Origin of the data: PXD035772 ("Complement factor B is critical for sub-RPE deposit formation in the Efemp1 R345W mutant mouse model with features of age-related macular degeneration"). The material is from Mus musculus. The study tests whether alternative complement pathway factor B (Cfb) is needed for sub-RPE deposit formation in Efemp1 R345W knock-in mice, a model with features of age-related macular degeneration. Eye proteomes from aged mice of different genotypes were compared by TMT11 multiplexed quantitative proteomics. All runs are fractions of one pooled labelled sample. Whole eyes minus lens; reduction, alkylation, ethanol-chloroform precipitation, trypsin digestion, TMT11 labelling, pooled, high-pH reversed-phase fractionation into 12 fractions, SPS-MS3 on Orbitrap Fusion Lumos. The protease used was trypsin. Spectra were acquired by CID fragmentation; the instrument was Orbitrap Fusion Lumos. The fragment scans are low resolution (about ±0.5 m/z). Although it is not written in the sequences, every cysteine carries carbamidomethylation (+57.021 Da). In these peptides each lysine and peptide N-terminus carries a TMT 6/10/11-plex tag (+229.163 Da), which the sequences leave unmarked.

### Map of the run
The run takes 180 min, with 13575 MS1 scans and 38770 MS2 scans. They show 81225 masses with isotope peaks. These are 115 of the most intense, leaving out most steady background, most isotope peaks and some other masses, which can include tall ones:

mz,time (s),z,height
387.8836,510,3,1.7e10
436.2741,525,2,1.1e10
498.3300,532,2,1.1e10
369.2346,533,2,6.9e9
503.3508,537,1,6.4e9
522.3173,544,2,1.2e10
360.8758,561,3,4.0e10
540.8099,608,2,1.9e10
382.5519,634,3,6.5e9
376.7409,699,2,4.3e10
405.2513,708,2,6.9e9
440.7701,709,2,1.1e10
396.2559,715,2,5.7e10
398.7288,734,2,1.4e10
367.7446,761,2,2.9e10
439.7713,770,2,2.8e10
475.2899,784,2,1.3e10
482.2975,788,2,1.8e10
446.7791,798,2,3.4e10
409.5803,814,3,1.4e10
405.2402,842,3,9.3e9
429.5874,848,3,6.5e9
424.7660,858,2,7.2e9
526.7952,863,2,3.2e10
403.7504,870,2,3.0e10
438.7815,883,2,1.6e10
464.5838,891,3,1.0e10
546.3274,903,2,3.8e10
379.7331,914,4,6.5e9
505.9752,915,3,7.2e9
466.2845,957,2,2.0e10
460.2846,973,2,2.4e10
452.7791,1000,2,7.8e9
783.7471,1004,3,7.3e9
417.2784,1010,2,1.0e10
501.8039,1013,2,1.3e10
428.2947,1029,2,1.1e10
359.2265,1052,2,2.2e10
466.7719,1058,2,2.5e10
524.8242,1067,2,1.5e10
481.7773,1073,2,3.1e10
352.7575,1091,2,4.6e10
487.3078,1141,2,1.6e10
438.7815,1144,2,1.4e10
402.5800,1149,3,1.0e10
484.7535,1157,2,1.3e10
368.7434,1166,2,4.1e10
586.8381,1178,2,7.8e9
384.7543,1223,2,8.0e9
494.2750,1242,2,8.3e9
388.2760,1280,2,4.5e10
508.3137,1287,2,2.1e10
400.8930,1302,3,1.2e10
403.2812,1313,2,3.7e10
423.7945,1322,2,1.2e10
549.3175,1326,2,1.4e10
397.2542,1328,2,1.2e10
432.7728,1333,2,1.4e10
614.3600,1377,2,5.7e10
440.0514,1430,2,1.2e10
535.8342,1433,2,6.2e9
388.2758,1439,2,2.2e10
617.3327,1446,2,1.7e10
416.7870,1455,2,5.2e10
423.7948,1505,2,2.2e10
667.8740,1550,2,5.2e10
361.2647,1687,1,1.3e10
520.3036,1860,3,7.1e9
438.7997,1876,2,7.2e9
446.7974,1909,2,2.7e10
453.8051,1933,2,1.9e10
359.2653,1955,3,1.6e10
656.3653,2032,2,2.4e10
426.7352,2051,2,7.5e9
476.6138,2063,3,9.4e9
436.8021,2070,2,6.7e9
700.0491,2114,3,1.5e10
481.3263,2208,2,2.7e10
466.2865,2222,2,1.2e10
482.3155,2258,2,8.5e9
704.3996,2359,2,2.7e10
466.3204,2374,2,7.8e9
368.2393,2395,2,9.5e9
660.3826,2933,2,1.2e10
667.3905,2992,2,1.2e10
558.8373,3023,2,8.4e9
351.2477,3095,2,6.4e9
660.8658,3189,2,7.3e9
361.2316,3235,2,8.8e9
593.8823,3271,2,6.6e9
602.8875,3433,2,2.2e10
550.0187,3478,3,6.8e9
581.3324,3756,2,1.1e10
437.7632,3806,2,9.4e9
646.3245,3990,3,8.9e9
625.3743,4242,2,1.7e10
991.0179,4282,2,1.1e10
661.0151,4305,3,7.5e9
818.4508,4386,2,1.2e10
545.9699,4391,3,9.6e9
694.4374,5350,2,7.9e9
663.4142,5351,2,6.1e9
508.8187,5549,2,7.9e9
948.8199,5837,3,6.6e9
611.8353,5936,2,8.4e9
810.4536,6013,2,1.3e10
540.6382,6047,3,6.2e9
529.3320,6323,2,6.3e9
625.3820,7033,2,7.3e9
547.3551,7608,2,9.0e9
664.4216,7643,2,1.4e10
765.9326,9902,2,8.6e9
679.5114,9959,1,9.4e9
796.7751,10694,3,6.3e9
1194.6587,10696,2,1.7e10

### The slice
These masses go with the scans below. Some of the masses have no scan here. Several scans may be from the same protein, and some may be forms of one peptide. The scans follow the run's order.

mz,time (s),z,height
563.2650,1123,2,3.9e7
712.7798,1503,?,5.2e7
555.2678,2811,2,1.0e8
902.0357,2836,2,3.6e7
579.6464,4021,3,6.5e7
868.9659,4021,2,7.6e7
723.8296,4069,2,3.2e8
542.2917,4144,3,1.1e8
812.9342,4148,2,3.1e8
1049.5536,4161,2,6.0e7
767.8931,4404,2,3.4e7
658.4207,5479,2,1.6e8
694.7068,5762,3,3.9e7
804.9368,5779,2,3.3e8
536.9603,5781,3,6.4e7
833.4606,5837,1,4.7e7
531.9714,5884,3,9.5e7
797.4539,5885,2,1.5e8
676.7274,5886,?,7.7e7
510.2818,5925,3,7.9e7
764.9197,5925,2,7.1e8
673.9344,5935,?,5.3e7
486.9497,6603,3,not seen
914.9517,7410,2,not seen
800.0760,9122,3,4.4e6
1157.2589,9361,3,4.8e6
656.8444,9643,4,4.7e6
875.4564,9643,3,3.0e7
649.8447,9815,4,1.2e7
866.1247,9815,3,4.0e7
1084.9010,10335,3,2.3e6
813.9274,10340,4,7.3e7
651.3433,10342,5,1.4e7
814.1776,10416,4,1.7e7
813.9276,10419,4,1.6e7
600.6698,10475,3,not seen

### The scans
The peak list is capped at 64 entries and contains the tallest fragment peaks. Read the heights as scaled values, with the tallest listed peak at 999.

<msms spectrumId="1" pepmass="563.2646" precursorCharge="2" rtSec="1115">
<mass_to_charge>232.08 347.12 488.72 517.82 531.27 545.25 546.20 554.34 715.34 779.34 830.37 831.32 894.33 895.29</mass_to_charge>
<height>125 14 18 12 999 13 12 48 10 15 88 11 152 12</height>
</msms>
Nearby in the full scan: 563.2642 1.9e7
Peaks accounted for: 232.08 [y2 +GR]; 347.12 [y3 +D]; 779.34 [b4]; 894.33 [b5 +D]; 554.34 [precursor-H2O²⁺]; 895.29 [b5 13C]
First choice: ICM[Oxidation]EDGR, probable, 90%

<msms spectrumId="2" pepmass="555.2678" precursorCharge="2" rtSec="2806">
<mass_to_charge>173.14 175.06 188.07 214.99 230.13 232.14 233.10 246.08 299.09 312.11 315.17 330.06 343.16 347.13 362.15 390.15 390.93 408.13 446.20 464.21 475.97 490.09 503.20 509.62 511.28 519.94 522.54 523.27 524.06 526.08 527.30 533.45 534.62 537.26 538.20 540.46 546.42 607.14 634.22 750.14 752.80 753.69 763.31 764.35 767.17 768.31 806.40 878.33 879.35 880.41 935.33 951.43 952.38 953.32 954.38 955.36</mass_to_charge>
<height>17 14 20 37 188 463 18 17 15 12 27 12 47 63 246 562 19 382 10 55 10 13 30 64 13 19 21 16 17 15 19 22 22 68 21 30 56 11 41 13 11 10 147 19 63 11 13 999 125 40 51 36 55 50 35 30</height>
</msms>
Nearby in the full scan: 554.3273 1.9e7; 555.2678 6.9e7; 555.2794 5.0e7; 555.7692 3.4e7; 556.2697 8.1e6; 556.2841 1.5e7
Compared with scan 1, this peptide measures about 15.99 Da lighter. Recurring here: scan 1's y2 and y3. Shifted by that mass: that scan's b4 to 763.31, b5 to 878.33.
Peaks accounted for: 175.06 [y1 +R]; 232.14 [y2 +G]; 347.13 [y3 +D]; 767.17 [y6 +CME]; 343.16 [b1 +I]; 503.20 [b2 +C]; 634.22 [b3 +M]; 763.31 [b4 +E]; 878.33 [b5 +D]; 935.33 [b6 +G]; 214.99 [y2-NH3]; 315.17 [a1]; 546.42 [precursor-H2O²⁺]; 764.35 [b4 13C]; 768.31 [y6 13C]; 879.35 [b5 13C]
First choice: ICMEDGR, secure, 99%

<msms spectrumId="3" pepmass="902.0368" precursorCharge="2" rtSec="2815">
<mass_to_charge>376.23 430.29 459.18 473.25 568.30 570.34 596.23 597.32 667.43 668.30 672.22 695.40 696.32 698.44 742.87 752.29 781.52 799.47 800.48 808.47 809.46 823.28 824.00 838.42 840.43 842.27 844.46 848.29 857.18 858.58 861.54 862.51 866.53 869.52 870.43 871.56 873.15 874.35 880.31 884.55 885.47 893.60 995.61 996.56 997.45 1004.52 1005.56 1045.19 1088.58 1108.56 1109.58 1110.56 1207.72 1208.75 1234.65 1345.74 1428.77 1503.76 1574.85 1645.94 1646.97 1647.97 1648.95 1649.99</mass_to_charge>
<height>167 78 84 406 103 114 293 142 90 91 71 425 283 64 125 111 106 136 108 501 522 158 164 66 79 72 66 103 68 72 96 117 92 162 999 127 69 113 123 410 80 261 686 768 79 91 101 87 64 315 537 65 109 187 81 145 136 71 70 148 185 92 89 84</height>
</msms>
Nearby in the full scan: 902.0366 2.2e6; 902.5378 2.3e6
Peaks accounted for: 376.23 [y1 +K]; 570.34 [y3 +GH]; 698.44 [y4 +Q]; 799.47 [y5 +T]; 995.61 [y7 +PV]; 1108.56 [y8 +L]; 1207.72 [y9 +V]; 459.18 [b3 +AGT]; 596.23 [b4 +H]; 695.40 [b5 +V]; 808.47 [b6 +L]; 1004.52 [b8 +PV]; 781.52 [y5-H2O]; 1428.77 [y11-NH3]; 742.87 [y12-H2O²⁺]; 1088.58 [b9-NH3]; 568.30 [a4]; 667.43 [a5]; 597.32 [b4 13C]
First choice: AGTHVLPVTQGHK, secure, 99%

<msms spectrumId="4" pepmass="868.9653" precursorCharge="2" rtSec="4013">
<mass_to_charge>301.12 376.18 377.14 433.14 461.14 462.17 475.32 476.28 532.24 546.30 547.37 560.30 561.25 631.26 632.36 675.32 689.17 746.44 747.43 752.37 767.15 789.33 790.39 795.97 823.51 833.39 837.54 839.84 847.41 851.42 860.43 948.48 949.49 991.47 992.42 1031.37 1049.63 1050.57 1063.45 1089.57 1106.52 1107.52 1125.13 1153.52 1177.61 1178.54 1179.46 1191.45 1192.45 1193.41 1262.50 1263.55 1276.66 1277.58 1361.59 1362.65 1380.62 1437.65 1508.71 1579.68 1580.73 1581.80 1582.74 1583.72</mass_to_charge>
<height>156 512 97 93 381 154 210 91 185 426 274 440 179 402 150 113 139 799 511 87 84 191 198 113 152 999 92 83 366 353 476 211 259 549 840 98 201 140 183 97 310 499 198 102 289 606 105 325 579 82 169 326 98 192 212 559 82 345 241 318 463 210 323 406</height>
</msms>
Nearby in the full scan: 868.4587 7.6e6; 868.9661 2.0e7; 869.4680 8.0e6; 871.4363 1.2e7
Peaks accounted for: 376.18 [y1 +K]; 475.32 [y2 +V]; 546.30 [y3 +A]; 675.32 [y4 +E]; 746.44 [y5 +A]; 948.48 [y7 +SD]; 1049.63 [y8 +T]; 1106.52 [y9 +G]; 1177.61 [y10 +A]; 1276.66 [y11 +V]; 301.12 [b1 +A]; 461.14 [b2 +C]; 560.30 [b3 +V]; 631.26 [b4 +A]; 789.33 [b6 +GT]; 991.47 [b8 +SD]; 1191.45 [b10 +AE]; 1262.50 [b11 +A]; 1361.59 [b12 +V]; 1089.57 [y9-NH3]; 433.14 [a2]; 532.24 [a3]; 860.43 [precursor-H2O²⁺]; 377.14 [y1 13C]; 462.17 [b2 13C]; 476.28 [y2 13C]; 561.25 [b3 13C]; 632.36 [b4 13C]; 1050.57 [y8 13C]
First choice: ACVAGTSDAEAVK, secure, 99%

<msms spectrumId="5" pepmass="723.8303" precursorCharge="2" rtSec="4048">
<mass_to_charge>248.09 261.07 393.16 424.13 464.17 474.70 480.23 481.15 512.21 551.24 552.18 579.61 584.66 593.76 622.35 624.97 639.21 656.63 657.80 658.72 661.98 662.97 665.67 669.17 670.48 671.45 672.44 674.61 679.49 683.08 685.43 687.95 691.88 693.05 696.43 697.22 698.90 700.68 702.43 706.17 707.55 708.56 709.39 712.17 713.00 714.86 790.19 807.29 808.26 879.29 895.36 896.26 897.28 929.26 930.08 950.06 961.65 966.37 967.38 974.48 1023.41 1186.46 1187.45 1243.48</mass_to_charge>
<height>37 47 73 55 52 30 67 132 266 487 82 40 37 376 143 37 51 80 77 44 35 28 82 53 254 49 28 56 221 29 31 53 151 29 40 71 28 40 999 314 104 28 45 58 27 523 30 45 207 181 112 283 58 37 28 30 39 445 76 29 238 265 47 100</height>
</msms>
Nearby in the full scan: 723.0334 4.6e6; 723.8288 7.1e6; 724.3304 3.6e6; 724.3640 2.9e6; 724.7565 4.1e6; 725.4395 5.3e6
Peaks accounted for: 261.07 [y3 +GNA]; 424.13 [y4 +Y]; 481.15 [y5 +G]; 552.18 [y6 +A]; 639.21 [y7 +S]; 896.26 [y9 +PC]; 393.16 [b1 +Y]; 480.23 [b2 +S]; 551.24 [b3 +A]; 808.26 [b5 +PC]; 895.36 [b6 +S]; 966.37 [b7 +A]; 1023.41 [b8 +G]; 1186.46 [b9 +Y]; 1243.48 [b10 +G]; 464.17 [y5-NH3]; 879.29 [y9-NH3]; 714.86 [precursor-H2O²⁺]; 897.28 [y9 13C]; 1187.45 [b9 13C]
First choice: YSAPCSAGYGNA, secure, 99%

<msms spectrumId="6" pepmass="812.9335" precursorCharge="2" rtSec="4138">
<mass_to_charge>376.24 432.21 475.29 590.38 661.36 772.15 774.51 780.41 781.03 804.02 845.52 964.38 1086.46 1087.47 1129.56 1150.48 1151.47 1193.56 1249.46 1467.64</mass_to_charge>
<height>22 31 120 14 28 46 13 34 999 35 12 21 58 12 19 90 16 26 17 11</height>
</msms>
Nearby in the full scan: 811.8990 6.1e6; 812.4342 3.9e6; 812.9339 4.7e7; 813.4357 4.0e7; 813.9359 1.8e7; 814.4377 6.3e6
Peaks accounted for: 376.24 [y1 +K]; 475.29 [y2 +V]; 590.38 [y3 +D]; 661.36 [y4 +A]; 845.52 [y6 +AI]; 1193.56 [y9 +SNM[Oxidation]]; 432.21 [b2 +SD]; 780.41 [b5 +SNM[Oxidation]]; 964.38 [b7 +AI]; 1150.48 [b9 +AD]; 804.02 [precursor-H2O²⁺]; 1151.47 [b9 13C]
First choice: SDSNM[Oxidation]AIADVK, secure, 99%

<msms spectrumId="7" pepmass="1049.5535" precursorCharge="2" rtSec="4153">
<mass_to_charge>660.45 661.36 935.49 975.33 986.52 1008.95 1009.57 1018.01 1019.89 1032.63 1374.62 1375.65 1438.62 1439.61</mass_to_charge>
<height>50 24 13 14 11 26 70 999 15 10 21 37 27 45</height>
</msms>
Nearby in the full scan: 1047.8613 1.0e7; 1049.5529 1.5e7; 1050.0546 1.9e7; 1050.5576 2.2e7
Peaks accounted for: 660.45 [y4]; 935.49 [b5]; 661.36 [y4 13C]
First choice: RQEYEM[Oxidation]QLDVNAK, uncertain, 60%

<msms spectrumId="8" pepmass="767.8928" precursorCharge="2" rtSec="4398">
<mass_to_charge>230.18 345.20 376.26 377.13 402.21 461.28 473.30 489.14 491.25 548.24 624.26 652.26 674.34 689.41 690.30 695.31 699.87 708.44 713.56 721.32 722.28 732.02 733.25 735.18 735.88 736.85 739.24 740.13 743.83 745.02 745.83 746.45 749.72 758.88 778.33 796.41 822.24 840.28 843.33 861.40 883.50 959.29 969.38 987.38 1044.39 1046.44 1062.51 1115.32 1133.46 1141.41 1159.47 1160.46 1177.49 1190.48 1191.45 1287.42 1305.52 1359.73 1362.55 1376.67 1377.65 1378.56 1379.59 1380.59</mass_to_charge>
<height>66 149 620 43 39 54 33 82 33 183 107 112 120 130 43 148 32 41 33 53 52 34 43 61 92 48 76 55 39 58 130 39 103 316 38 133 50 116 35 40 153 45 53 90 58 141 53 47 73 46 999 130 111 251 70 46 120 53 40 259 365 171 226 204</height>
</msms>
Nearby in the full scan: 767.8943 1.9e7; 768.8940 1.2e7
Peaks accounted for: 376.26 [y1 +K]; 491.25 [y2 +D]; 548.24 [y3 +G]; 695.31 [y4 +F]; 796.41 [y5 +T]; 883.50 [y6 +S]; 1046.44 [y7 +Y]; 1133.46 [y8 +S]; 1190.48 [y9 +G]; 345.20 [b1 +D]; 402.21 [b2 +G]; 489.14 [b3 +S]; 652.26 [b4 +Y]; 739.24 [b5 +S]; 840.28 [b6 +T]; 987.38 [b7 +F]; 1044.39 [b8 +G]; 1159.47 [b9 +D]; 473.30 [y2-H2O]; 778.33 [y5-H2O]; 721.32 [b5-H2O]; 822.24 [b6-H2O]; 969.38 [b7-H2O]; 1141.41 [b9-H2O]; 461.28 [a3]; 624.26 [a4]; 758.88 [precursor-H2O²⁺]; 377.13 [y1 13C]; 1160.46 [b9 13C]; 1191.45 [y9 13C]
First choice: DGSYSTFGDK, secure, 99%

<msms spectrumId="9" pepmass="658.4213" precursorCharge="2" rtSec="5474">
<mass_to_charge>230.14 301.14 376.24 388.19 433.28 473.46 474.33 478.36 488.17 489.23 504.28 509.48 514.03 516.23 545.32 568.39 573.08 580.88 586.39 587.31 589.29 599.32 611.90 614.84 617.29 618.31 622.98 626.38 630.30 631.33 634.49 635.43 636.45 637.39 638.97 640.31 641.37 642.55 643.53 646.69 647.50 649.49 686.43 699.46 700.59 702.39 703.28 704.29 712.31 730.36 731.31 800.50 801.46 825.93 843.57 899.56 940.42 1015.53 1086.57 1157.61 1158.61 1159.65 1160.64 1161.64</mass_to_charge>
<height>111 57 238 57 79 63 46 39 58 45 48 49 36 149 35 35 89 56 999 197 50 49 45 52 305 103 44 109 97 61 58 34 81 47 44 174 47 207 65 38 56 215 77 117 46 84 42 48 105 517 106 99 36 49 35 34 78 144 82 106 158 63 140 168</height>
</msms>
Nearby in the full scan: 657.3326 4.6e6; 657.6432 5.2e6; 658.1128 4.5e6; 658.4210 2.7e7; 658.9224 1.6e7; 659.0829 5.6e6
Peaks accounted for: 376.24 [y1 +K]; 586.39 [y3 +PL]; 699.46 [y4 +I]; 800.50 [y5 +T]; 1015.53 [y7 +SQ]; 301.14 [b1 +A]; 388.19 [b2 +S]; 516.23 [b3 +Q]; 617.29 [b4 +T]; 730.36 [b5 +I]; 940.42 [b7 +PL]; 568.39 [y3-H2O]; 599.32 [b4-H2O]; 712.31 [b5-H2O]; 488.17 [a3]; 589.29 [a4]; 702.39 [a5]; 649.49 [precursor-H2O²⁺]; 587.31 [y3 13C]; 618.31 [b4 13C]; 700.59 [y4 13C]; 731.31 [b5 13C]; 801.46 [y5 13C]
First choice: ASQTIPLK, secure, 99%

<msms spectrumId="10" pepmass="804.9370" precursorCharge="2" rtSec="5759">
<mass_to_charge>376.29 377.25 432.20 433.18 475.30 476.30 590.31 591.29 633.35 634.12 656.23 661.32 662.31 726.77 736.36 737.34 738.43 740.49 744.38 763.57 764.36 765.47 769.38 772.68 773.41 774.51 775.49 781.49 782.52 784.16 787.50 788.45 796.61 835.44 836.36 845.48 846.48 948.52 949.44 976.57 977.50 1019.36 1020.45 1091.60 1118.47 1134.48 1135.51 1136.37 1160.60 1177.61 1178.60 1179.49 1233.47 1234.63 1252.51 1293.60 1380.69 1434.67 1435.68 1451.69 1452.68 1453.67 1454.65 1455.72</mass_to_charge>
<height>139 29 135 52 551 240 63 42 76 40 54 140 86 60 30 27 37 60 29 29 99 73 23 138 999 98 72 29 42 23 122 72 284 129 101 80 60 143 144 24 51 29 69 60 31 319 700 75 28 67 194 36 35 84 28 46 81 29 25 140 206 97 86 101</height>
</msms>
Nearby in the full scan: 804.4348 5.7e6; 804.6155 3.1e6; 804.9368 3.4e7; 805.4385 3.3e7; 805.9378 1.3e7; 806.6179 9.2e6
Compared with scan 6, the neutral mass is about 15.99 Da lighter. Shared peaks include that scan's b2, y1, y2, y3, y4 and y6. Shifted by that mass: scan 6's b5 to 764.36, b7 to 948.52, b9 to 1134.48, y9 to 1177.61.
Peaks accounted for: 376.29 [y1 +K]; 475.30 [y2 +V]; 590.31 [y3 +D]; 661.32 [y4 +A]; 774.51 [y5 +I]; 845.48 [y6 +A]; 976.57 [y7 +M]; 1177.61 [y9 +SN]; 432.20 [b2 +SD]; 633.35 [b4 +SN]; 764.36 [b5 +M]; 835.44 [b6 +A]; 948.52 [b7 +I]; 1134.48 [b9 +AD]; 1233.47 [b10 +V]; 1160.60 [y9-NH3]; 736.36 [a5]; 377.25 [y1 13C]; 433.18 [b2 13C]; 476.30 [y2 13C]
First choice: SDSNMAIADVK, secure, 99%

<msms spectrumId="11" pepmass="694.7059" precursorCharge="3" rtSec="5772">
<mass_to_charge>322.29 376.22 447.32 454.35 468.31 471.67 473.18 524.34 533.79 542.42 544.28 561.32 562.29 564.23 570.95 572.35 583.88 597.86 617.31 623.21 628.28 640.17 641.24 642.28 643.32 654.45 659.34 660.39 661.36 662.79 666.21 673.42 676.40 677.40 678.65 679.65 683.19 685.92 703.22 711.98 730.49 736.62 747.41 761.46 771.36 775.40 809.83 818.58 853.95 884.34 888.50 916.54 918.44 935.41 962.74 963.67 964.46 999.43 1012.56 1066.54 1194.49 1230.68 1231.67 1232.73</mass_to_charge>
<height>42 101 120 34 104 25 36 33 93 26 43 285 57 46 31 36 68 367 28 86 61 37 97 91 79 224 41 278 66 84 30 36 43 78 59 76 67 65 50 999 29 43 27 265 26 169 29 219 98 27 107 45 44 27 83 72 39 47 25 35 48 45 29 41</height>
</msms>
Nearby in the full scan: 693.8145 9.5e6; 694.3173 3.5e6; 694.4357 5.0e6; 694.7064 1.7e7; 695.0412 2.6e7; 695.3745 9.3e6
Peaks accounted for: 376.22 [y1 +K]; 447.32 [y2 +A]; 561.32 [y3 +N]; 660.39 [y4 +V]; 775.40 [y5 +D]; 888.50 [y6 +L]; 935.41 [b5]; 468.31 [b5²⁺]; 1066.54 [b6 +M]; 533.79 [b6²⁺]; 1194.49 [b7 +Q]; 597.86 [b7²⁺]; 654.45 [b8²⁺ +L]; 711.98 [b9²⁺ +D]; 761.46 [b10²⁺ +V]; 818.58 [b11²⁺ +N]; 853.95 [b12²⁺ +A]; 544.28 [y3-NH3]; 918.44 [b5-NH3]; 562.29 [y3 13C]; 661.36 [y4 13C]
First choice: RQEYEMQLDVNAK, secure, 99%

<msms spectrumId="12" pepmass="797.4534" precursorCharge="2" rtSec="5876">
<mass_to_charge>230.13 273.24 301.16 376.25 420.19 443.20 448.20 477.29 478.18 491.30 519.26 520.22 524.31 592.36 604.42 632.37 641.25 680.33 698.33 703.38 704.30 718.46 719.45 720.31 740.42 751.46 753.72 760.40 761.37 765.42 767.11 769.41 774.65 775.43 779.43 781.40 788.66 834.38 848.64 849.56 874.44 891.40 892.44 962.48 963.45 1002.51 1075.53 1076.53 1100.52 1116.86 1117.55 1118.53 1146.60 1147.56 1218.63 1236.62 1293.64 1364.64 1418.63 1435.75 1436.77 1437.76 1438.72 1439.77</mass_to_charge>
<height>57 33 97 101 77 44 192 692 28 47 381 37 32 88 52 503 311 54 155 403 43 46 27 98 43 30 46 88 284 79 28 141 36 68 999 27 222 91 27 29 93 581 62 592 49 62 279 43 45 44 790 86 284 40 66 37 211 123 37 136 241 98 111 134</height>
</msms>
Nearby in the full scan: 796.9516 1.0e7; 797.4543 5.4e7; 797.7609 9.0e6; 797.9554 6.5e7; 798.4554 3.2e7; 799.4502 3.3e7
Peaks accounted for: 376.25 [y1 +K]; 477.29 [y2 +T]; 592.36 [y3 +D]; 720.31 [y4 +Q]; 834.38 [y5 +N]; 891.40 [y6 +G]; 962.48 [y7 +A]; 1075.53 [y8 +L]; 1146.60 [y9 +A]; 1293.64 [y10 +F]; 301.16 [b1 +A]; 448.20 [b2 +F]; 519.26 [b3 +A]; 632.37 [b4 +L]; 703.38 [b5 +A]; 760.40 [b6 +G]; 874.44 [b7 +N]; 1002.51 [b8 +Q]; 1117.55 [b9 +D]; 1218.63 [b10 +T]; 1100.52 [b9-NH3]; 273.24 [a1]; 420.19 [a2]; 491.30 [a3]; 604.42 [a4]; 788.66 [precursor-H2O²⁺]; 478.18 [y2 13C]; 520.22 [b3 13C]; 704.30 [b5 13C]; 892.44 [y6 13C]; 963.45 [y7 13C]; 1076.53 [y8 13C]; 1118.53 [b9 13C]; 1147.56 [y9 13C]
First choice: AFALAGNQDTK, secure, 99%

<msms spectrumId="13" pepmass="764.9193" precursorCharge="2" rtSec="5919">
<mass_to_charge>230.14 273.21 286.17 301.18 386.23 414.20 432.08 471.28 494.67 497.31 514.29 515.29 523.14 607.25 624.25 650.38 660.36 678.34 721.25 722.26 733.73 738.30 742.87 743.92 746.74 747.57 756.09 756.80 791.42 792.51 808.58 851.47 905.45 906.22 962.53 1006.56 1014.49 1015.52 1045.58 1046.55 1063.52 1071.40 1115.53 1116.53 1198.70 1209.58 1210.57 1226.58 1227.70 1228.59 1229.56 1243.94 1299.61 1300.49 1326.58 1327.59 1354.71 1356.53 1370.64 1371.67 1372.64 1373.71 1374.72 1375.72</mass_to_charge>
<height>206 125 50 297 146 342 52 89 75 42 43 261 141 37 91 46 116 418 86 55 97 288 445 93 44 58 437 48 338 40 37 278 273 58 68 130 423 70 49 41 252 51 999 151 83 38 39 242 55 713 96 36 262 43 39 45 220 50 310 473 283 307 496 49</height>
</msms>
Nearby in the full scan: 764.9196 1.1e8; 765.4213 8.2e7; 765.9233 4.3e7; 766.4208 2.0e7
Peaks accounted for: 523.14 [y4]; 624.25 [y5 +T]; 738.30 [y6 +N]; 851.47 [y7 +L]; 1014.49 [y8 +Y]; 1115.53 [y9 +T]; 1228.59 [y10 +I]; 301.18 [b1 +A]; 414.20 [b2 +I]; 515.29 [b3 +T]; 678.34 [b4 +Y]; 791.42 [b5 +L]; 905.45 [b6 +N]; 1006.56 [b7 +T]; 1063.52 [b8 +G]; 1226.58 [b9 +Y]; 1354.71 [b10 +Q]; 286.17 [y2-NH3]; 607.25 [y5-NH3]; 721.25 [y6-NH3]; 1210.57 [y10-H2O]; 497.31 [b3-H2O]; 660.36 [b4-H2O]; 1045.58 [b8-H2O]; 1209.58 [b9-NH3]; 273.21 [a1]; 386.23 [a2]; 650.38 [a4]; 1326.58 [a10]; 756.09 [precursor-H2O²⁺]; 792.51 [b5 13C]; 1015.52 [y8 13C]; 1116.53 [y9 13C]; 1227.70 [b9 13C]; 1229.56 [y10 13C]
First choice: AITYLNTGYQR, secure, 99%

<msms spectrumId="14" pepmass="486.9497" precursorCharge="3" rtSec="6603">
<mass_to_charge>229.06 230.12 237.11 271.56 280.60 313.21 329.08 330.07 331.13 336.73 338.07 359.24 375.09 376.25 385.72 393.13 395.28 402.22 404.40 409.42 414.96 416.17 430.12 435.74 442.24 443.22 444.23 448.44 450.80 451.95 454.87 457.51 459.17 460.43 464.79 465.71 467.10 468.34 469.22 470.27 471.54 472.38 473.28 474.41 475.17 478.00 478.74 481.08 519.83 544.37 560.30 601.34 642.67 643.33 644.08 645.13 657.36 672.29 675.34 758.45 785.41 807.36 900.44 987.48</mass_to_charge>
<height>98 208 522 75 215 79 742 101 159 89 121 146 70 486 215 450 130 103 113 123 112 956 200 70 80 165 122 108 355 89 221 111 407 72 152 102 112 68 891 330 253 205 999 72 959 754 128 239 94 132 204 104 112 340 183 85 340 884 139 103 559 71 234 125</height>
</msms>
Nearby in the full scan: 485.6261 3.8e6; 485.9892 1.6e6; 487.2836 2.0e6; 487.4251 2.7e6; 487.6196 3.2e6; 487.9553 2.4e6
Peaks accounted for: none made
First choice: no reliable match

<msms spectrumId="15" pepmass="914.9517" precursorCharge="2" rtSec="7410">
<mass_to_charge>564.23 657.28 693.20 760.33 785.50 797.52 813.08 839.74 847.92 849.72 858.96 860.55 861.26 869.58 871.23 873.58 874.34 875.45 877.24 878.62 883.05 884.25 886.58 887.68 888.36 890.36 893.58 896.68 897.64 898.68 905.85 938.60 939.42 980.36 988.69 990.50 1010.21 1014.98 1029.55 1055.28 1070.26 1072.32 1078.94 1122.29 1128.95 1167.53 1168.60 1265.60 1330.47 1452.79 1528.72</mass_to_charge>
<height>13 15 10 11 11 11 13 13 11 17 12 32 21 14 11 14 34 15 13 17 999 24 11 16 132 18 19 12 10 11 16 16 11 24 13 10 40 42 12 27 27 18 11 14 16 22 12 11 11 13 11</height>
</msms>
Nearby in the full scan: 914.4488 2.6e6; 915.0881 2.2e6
Peaks accounted for: 980.36 [y8]
First choice: M[Oxidation]GSNLTASEEEFLR, probable, 90%

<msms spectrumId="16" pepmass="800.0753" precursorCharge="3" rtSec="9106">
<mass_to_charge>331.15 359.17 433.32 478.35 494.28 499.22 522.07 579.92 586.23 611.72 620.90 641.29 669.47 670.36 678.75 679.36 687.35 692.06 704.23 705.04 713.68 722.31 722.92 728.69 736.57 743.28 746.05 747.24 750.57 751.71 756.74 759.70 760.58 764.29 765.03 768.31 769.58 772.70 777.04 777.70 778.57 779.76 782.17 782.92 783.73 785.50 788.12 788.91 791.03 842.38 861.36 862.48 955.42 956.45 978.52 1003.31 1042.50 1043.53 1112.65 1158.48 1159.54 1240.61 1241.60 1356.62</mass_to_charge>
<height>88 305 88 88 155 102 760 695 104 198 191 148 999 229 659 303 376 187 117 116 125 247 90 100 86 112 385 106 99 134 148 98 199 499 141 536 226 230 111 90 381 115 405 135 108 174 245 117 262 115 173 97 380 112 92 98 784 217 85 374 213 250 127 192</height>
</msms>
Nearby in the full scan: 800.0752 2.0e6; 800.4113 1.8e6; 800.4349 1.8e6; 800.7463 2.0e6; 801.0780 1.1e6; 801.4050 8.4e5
Peaks accounted for: 499.22 [y4]; 586.23 [y5 +S]; 861.36 [y7 +DC]; 1158.48 [y10 +PSL]; 579.92 [y10²⁺]; 1356.62 [y12 +PT]; 678.75 [y12²⁺]; 722.31 [y13²⁺ +S]; 778.57 [y14²⁺ +L]; 785.50 [b5]; 842.38 [b6 +G]; 955.42 [b7 +L]; 1042.50 [b8 +S]; 1240.61 [b10 +PT]; 620.90 [b10²⁺]; 669.47 [b11²⁺ +P]; 769.58 [b13²⁺ +SL]; 1112.65 [b19²⁺]; 611.72 [b10-H2O²⁺]; 760.58 [b13-H2O²⁺]; 862.48 [y7 13C]; 956.45 [b7 13C]; 1043.53 [b8 13C]; 1159.54 [y10 13C]; 1241.60 [b10 13C]
First choice: LEPESGLSPTPSLDCSPNLR, probable, 90%

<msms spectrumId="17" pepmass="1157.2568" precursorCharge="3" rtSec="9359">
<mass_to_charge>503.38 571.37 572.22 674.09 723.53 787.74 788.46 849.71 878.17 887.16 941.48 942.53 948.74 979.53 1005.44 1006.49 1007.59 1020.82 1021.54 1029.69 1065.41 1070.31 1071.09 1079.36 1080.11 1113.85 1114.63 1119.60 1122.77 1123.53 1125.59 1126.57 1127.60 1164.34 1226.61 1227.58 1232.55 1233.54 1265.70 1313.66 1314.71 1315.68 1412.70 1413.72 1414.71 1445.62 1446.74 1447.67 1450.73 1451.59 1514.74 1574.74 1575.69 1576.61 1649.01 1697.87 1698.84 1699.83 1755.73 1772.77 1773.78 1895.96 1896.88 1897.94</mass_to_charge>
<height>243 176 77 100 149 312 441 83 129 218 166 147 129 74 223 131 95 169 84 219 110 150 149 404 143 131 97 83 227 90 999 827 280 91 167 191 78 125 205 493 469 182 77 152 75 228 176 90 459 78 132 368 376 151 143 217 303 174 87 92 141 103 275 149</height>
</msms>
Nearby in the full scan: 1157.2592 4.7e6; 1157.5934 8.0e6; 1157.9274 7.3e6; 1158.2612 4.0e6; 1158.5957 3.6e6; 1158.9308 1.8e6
Peaks accounted for: 571.37 [y5]; 941.48 [y9]; 1125.59 [y11 +PS]; 1226.61 [y12 +T]; 1313.66 [y13 +S]; 1412.70 [y14 +V]; 1697.87 [y17 +PST]; 849.71 [y17²⁺]; 1895.96 [y19 +PT]; 948.74 [y19²⁺]; 1119.60 [y23²⁺]; 1233.54 [y25²⁺ +IN]; 1005.44 [b7]; 503.38 [b7²⁺]; 1232.55 [b9 +IN]; 674.09 [b11²⁺ +GG]; 1445.62 [b12 +V]; 723.53 [b12²⁺]; 1574.74 [b13 +E]; 787.74 [b13²⁺]; 1772.77 [b15 +PT]; 887.16 [b15²⁺]; 1029.69 [b18²⁺ +PST]; 1079.36 [b19²⁺ +V]; 1122.77 [b20²⁺ +S]; 1755.73 [b15-NH3]; 572.22 [y5 13C]; 1006.49 [b7 13C]; 1126.57 [y11 13C]; 1314.71 [y13 13C]; 1446.74 [b12 13C]; 1575.69 [b13 13C]
First choice: RDTSSNDINGGVEPTPSTVSTPSPSADLLGLR, probable, 90%

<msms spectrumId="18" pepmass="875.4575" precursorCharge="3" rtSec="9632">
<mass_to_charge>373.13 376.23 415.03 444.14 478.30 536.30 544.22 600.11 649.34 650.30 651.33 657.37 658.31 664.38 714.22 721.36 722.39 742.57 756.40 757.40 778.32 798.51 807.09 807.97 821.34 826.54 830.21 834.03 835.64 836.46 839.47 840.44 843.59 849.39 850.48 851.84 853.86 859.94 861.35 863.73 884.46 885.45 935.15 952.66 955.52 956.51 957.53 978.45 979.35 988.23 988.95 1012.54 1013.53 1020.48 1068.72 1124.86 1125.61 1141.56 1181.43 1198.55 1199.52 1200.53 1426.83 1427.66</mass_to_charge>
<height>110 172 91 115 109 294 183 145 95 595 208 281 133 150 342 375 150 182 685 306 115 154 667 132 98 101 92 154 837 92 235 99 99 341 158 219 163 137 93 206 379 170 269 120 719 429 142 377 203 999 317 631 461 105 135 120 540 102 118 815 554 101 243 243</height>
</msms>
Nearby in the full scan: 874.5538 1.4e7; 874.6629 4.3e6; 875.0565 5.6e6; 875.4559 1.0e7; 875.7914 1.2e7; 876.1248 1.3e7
Peaks accounted for: 376.23 [y1 +K]; 536.30 [y2 +C]; 650.30 [y3 +N]; 721.36 [y4 +A]; 849.39 [y5 +Q]; 978.45 [y6 +E]; 1141.56 [y7 +Y]; 1198.55 [y8 +G]; 649.34 [y9²⁺ +V]; 807.09 [y11²⁺ +PW[Dioxidation]]; 835.64 [y12²⁺ +G]; 935.15 [y14²⁺ +QA]; 544.22 [b4]; 657.37 [b5 +L]; 756.40 [b6 +V]; 884.46 [b7 +Q]; 955.52 [b8 +A]; 1012.54 [b9 +G]; 664.38 [b11²⁺ +PW[Dioxidation]]; 1426.83 [b12 +V]; 714.22 [b12²⁺]; 742.57 [b13²⁺ +G]; 952.66 [b16²⁺ +YEQ]; 988.23 [b17²⁺ +A]; 651.33 [y3 13C]; 658.31 [b5 13C]; 722.39 [y4 13C]; 757.40 [b6 13C]; 850.48 [y5 13C]; 885.45 [b7 13C]; 956.51 [b8 13C]; 979.35 [y6 13C]; 1013.53 [b9 13C]; 1199.52 [y8 13C]; 1427.66 [b12 13C]
First choice: AGSVLVQAGPW[Dioxidation]VGYEQANCK, probable, 90%

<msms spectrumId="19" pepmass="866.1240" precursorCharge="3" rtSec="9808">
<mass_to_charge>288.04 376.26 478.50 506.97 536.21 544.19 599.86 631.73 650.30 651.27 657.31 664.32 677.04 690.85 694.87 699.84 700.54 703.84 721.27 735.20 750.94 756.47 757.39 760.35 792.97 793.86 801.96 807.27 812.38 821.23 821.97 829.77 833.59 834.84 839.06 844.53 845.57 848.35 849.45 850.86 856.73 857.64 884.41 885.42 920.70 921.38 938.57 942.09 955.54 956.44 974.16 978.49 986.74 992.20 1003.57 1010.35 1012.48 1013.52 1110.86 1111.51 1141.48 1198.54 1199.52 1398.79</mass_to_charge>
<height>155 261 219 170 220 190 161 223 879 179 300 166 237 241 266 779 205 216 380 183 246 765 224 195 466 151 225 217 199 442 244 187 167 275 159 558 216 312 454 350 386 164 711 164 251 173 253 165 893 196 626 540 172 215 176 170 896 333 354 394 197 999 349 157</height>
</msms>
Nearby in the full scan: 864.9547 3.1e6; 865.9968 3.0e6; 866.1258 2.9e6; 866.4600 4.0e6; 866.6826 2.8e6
Compared with scan 18, the neutral mass is about 28.00 Da lighter. Shared peaks include that scan's y1, y2, y3, y4, y5, y6, y7 and y8. Shifted by that mass, divided by the ion's charge: that scan's b12 to 1398.79, b12²⁺ to 699.84, b17²⁺ to 974.16, y11²⁺ to 792.97, y12²⁺ to 821.23.
Peaks accounted for: 376.26 [y1 +K]; 536.21 [y2 +C]; 650.30 [y3 +N]; 721.27 [y4 +A]; 849.45 [y5 +Q]; 978.49 [y6 +E]; 1141.48 [y7 +Y]; 1198.54 [y8 +G]; 599.86 [y8²⁺]; 792.97 [y11²⁺ +PW[Trp->Kynurenin]V]; 821.23 [y12²⁺ +G]; 856.73 [y13²⁺ +A]; 921.38 [y14²⁺ +Q]; 544.19 [b4]; 657.31 [b5 +L]; 756.47 [b6 +V]; 884.41 [b7 +Q]; 955.54 [b8 +A]; 1012.48 [b9 +G]; 1398.79 [b12 +PW[Trp->Kynurenin]V]; 699.84 [b12²⁺]; 974.16 [b17²⁺]; 1111.51 [b19²⁺ +NC]; 812.38 [y12-H2O²⁺]; 690.85 [b12-H2O²⁺]; 938.57 [b16²⁺ or b8-NH3]; 651.27 [y3 13C]; 757.39 [b6 13C]; 885.42 [b7 13C]; 956.44 [b8 13C]; 1013.52 [b9 13C]; 1199.52 [y8 13C]
First choice: AGSVLVQAGPW[Trp->Kynurenin]VGYEQANCK, probable, 85%

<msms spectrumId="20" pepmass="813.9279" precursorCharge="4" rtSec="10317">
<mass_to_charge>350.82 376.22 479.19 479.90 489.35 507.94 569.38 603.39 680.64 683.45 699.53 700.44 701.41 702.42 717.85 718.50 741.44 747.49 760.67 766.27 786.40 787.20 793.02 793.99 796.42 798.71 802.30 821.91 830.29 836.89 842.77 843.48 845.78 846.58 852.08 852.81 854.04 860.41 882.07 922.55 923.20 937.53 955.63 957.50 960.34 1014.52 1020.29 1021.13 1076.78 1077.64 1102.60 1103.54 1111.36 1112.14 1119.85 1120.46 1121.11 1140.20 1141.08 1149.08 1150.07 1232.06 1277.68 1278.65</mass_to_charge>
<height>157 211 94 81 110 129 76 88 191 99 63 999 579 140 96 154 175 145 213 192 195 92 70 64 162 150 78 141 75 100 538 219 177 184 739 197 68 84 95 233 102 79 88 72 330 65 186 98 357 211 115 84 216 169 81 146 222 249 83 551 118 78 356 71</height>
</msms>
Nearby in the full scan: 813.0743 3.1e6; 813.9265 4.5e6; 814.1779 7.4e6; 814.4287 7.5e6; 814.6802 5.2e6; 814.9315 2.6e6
Peaks accounted for: 376.22 [y1 +K]; 489.35 [y2 +L]; 603.39 [y3 +N]; 700.44 [y4 +P]; 350.82 [y4²⁺]; 860.41 [y5 +C]; 957.50 [y6 +P]; 1014.52 [y7 +G]; 507.94 [y7²⁺]; 852.81 [y13²⁺]; 846.58 [y20³⁺]; 569.38 [b3 +III]; 1102.60 [b7]; 1020.29 [b15²⁺]; 680.64 [b15³⁺]; 1076.78 [b16²⁺ +L]; 1120.46 [b17²⁺ +S]; 1149.08 [b18²⁺ +G]; 798.71 [b19³⁺ +P]; 852.08 [b20³⁺ +C]; 683.45 [y4-NH3]; 843.48 [b12²⁺ or y5-NH3]; 955.63 [b14²⁺ or b6-H2O]; 701.41 [y4 13C]; 1103.54 [b7 13C]
First choice: IIIFEQENFQGHSHELSGPCPNLK, secure, 99%

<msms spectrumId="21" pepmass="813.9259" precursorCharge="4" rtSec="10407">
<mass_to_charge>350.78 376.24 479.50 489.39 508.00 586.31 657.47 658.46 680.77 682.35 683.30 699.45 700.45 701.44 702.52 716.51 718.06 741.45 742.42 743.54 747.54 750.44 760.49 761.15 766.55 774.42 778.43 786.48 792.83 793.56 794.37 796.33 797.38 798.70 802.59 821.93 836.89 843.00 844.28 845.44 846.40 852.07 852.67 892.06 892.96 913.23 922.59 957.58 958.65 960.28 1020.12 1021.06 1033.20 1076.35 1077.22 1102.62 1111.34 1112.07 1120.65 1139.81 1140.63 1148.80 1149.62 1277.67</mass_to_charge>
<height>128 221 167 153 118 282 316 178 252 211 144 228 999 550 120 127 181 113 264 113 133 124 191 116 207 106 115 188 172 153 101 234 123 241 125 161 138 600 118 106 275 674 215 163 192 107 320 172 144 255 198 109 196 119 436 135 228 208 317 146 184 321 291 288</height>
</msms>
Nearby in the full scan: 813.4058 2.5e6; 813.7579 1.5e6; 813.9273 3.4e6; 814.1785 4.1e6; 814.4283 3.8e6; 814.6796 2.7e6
Same precursor as scan 20. Shared peaks include scan 20's b18²⁺, b20³⁺, y1, y2, y4, y4²⁺, y6 and y7²⁺.
Peaks accounted for: 376.24 [y1 +K]; 489.39 [y2 +L]; 700.45 [y4 +PN]; 350.78 [y4²⁺]; 957.58 [y6 +PC]; 479.50 [y6²⁺]; 508.00 [y7²⁺ +G]; 1140.63 [y18²⁺]; 716.51 [b4]; 1102.62 [b7 +EQE]; 1020.12 [b15²⁺]; 1148.80 [b18²⁺ +LSG]; 852.07 [b20³⁺ +PC]; 922.59 [b22³⁺ +PN]; 682.35 [y4-H2O or b9²⁺]; 1076.35 [y17²⁺ or b16²⁺]; 701.44 [y4 13C]
First choice: IIIFEQENFQGHSHELSGPCPNLK, secure, 99%

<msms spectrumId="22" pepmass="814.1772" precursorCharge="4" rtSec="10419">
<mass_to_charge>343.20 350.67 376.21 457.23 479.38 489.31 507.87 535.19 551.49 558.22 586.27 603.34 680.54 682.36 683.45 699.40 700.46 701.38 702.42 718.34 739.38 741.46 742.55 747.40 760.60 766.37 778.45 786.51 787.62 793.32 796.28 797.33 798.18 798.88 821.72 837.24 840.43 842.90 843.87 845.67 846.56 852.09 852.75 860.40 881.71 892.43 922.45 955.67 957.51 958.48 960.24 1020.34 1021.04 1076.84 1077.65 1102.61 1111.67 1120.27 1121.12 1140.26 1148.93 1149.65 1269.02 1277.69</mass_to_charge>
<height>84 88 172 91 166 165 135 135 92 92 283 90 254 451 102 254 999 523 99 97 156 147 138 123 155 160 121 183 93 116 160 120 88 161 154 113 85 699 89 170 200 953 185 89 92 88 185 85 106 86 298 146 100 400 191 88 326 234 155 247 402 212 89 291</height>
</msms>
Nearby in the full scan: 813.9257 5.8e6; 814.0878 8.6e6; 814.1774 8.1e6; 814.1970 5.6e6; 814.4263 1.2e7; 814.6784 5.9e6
Peaks accounted for: 376.21 [y1 +K]; 489.31 [y2 +L]; 603.34 [y3 +N]; 700.46 [y4 +P]; 860.40 [y5 +C]; 957.51 [y6 +P]; 479.38 [y6²⁺]; 507.87 [y7²⁺ +G]; 881.71 [y14²⁺]; 1269.02 [y20²⁺]; 343.20 [b1 +I]; 1102.61 [b7]; 1020.34 [b15²⁺]; 1076.84 [b16²⁺ +L]; 1120.27 [b17²⁺ +S]; 1148.93 [b18²⁺ +G]; 852.09 [b20³⁺ +PC]; 551.49 [b3-H2O or y8²⁺]; 682.36 [y4-H2O or b9²⁺]; 955.67 [b14²⁺ or b6-H2O]; 701.38 [y4 13C]
First choice: IIIFEQENFQGHSHELSGPCPNLK as its M+1 isotope, probable, 90%

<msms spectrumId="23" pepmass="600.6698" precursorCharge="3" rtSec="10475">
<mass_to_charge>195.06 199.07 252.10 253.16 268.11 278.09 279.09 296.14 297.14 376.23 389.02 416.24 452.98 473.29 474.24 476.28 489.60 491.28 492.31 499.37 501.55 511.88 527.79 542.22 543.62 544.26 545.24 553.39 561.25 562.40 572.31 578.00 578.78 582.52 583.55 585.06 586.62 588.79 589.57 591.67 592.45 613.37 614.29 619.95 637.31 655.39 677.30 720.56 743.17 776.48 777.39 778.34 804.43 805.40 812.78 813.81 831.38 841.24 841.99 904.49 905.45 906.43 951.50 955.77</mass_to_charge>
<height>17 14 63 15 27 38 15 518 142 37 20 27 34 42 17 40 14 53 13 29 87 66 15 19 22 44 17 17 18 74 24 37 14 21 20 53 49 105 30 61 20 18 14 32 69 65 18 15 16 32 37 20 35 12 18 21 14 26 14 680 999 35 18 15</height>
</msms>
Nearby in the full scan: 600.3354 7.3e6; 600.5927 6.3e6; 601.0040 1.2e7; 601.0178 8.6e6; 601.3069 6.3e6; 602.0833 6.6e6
Peaks accounted for: 376.23 [y1 +K]; 491.28 [y2 +D]; 804.43 [b5]; 476.28 [b6²⁺ +F]; 511.88 [b7²⁺ +A]; 619.95 [b9²⁺ +TD]; 655.39 [b10²⁺ +A]; 473.29 [y2-H2O]; 544.26 [y3-H2O]; 474.24 [y2-H2O 13C]; 492.31 [y2 13C]; 545.24 [y3-H2O 13C]; 805.40 [b5 13C]
First choice: YQVLAFATDADK, probable, 90%

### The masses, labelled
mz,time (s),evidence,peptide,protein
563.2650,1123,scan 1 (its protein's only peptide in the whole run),ICM[Oxidation]EDGR,Srpx2 (rests on one peptide)
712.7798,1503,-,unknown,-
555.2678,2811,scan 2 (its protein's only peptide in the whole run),ICMEDGR,Srpx2 (rests on one peptide)
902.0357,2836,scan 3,AGTHVLPVTQGHK,A2m
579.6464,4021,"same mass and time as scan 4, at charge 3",ACVAGTSDAEAVK,Ktn1
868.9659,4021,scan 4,ACVAGTSDAEAVK,Ktn1
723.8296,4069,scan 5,YSAPCSAGYGNA,A2m
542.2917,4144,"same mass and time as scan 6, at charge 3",SDSNM[Oxidation]AIADVK,A2m
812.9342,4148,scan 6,SDSNM[Oxidation]AIADVK,A2m
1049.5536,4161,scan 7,RQEYEM[Oxidation]QLDVNAK (uncertain),"A2m, if the peptide is right"
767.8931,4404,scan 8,DGSYSTFGDK,A2m
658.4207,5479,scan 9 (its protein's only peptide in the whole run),ASQTIPLK,Slc22a8 (rests on one peptide)
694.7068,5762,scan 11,RQEYEMQLDVNAK,A2m
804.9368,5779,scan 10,SDSNMAIADVK,A2m
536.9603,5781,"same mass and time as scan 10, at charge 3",SDSNMAIADVK,A2m
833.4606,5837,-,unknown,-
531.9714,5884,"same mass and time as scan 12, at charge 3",AFALAGNQDTK,A2m
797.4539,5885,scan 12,AFALAGNQDTK,A2m
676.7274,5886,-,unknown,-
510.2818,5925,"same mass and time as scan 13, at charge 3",AITYLNTGYQR,A2m
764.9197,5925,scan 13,AITYLNTGYQR,A2m
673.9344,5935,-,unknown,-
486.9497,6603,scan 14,unknown,-
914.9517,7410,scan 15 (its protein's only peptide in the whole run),M[Oxidation]GSNLTASEEEFLR,Ctnnbip1 (rests on one peptide)
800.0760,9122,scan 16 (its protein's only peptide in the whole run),LEPESGLSPTPSLDCSPNLR,Nsun4 (rests on one peptide)
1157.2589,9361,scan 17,RDTSSNDINGGVEPTPSTVSTPSPSADLLGLR,Ap2a1
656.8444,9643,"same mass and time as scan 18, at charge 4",AGSVLVQAGPW[Dioxidation]VGYEQANCK,Crybb2
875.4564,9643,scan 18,AGSVLVQAGPW[Dioxidation]VGYEQANCK,Crybb2
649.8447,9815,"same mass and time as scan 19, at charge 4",AGSVLVQAGPW[Trp->Kynurenin]VGYEQANCK,Crybb2
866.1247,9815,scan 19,AGSVLVQAGPW[Trp->Kynurenin]VGYEQANCK,Crybb2
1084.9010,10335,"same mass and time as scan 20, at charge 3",IIIFEQENFQGHSHELSGPCPNLK,Crybb2
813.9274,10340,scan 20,IIIFEQENFQGHSHELSGPCPNLK,Crybb2
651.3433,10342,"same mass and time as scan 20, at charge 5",IIIFEQENFQGHSHELSGPCPNLK,Crybb2
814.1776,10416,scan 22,IIIFEQENFQGHSHELSGPCPNLK as its M+1 isotope,Crybb2
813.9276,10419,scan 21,IIIFEQENFQGHSHELSGPCPNLK,Crybb2
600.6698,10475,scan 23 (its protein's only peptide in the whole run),YQVLAFATDADK,Bbs9 (rests on one peptide)

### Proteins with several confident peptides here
- Scans 3, 5, 6, 8, 10, 11, 12 and 13: 7 peptides of Alpha-2-macroglobulin-P (A2m, Q6GQT1). These scans cover residues 319-331, 514-526, 1004-1014, 1022-1031, 1153-1163, 1374-1384 and 1463-1474 of its 1474 residues. Scan 7 may belong here too.
- Scans 18, 19, 20, 21 and 22: 2 peptides of Beta-crystallin B2 (Crybb2, P62696). These scans cover residues 19-42 and 49-68 of its 205 residues.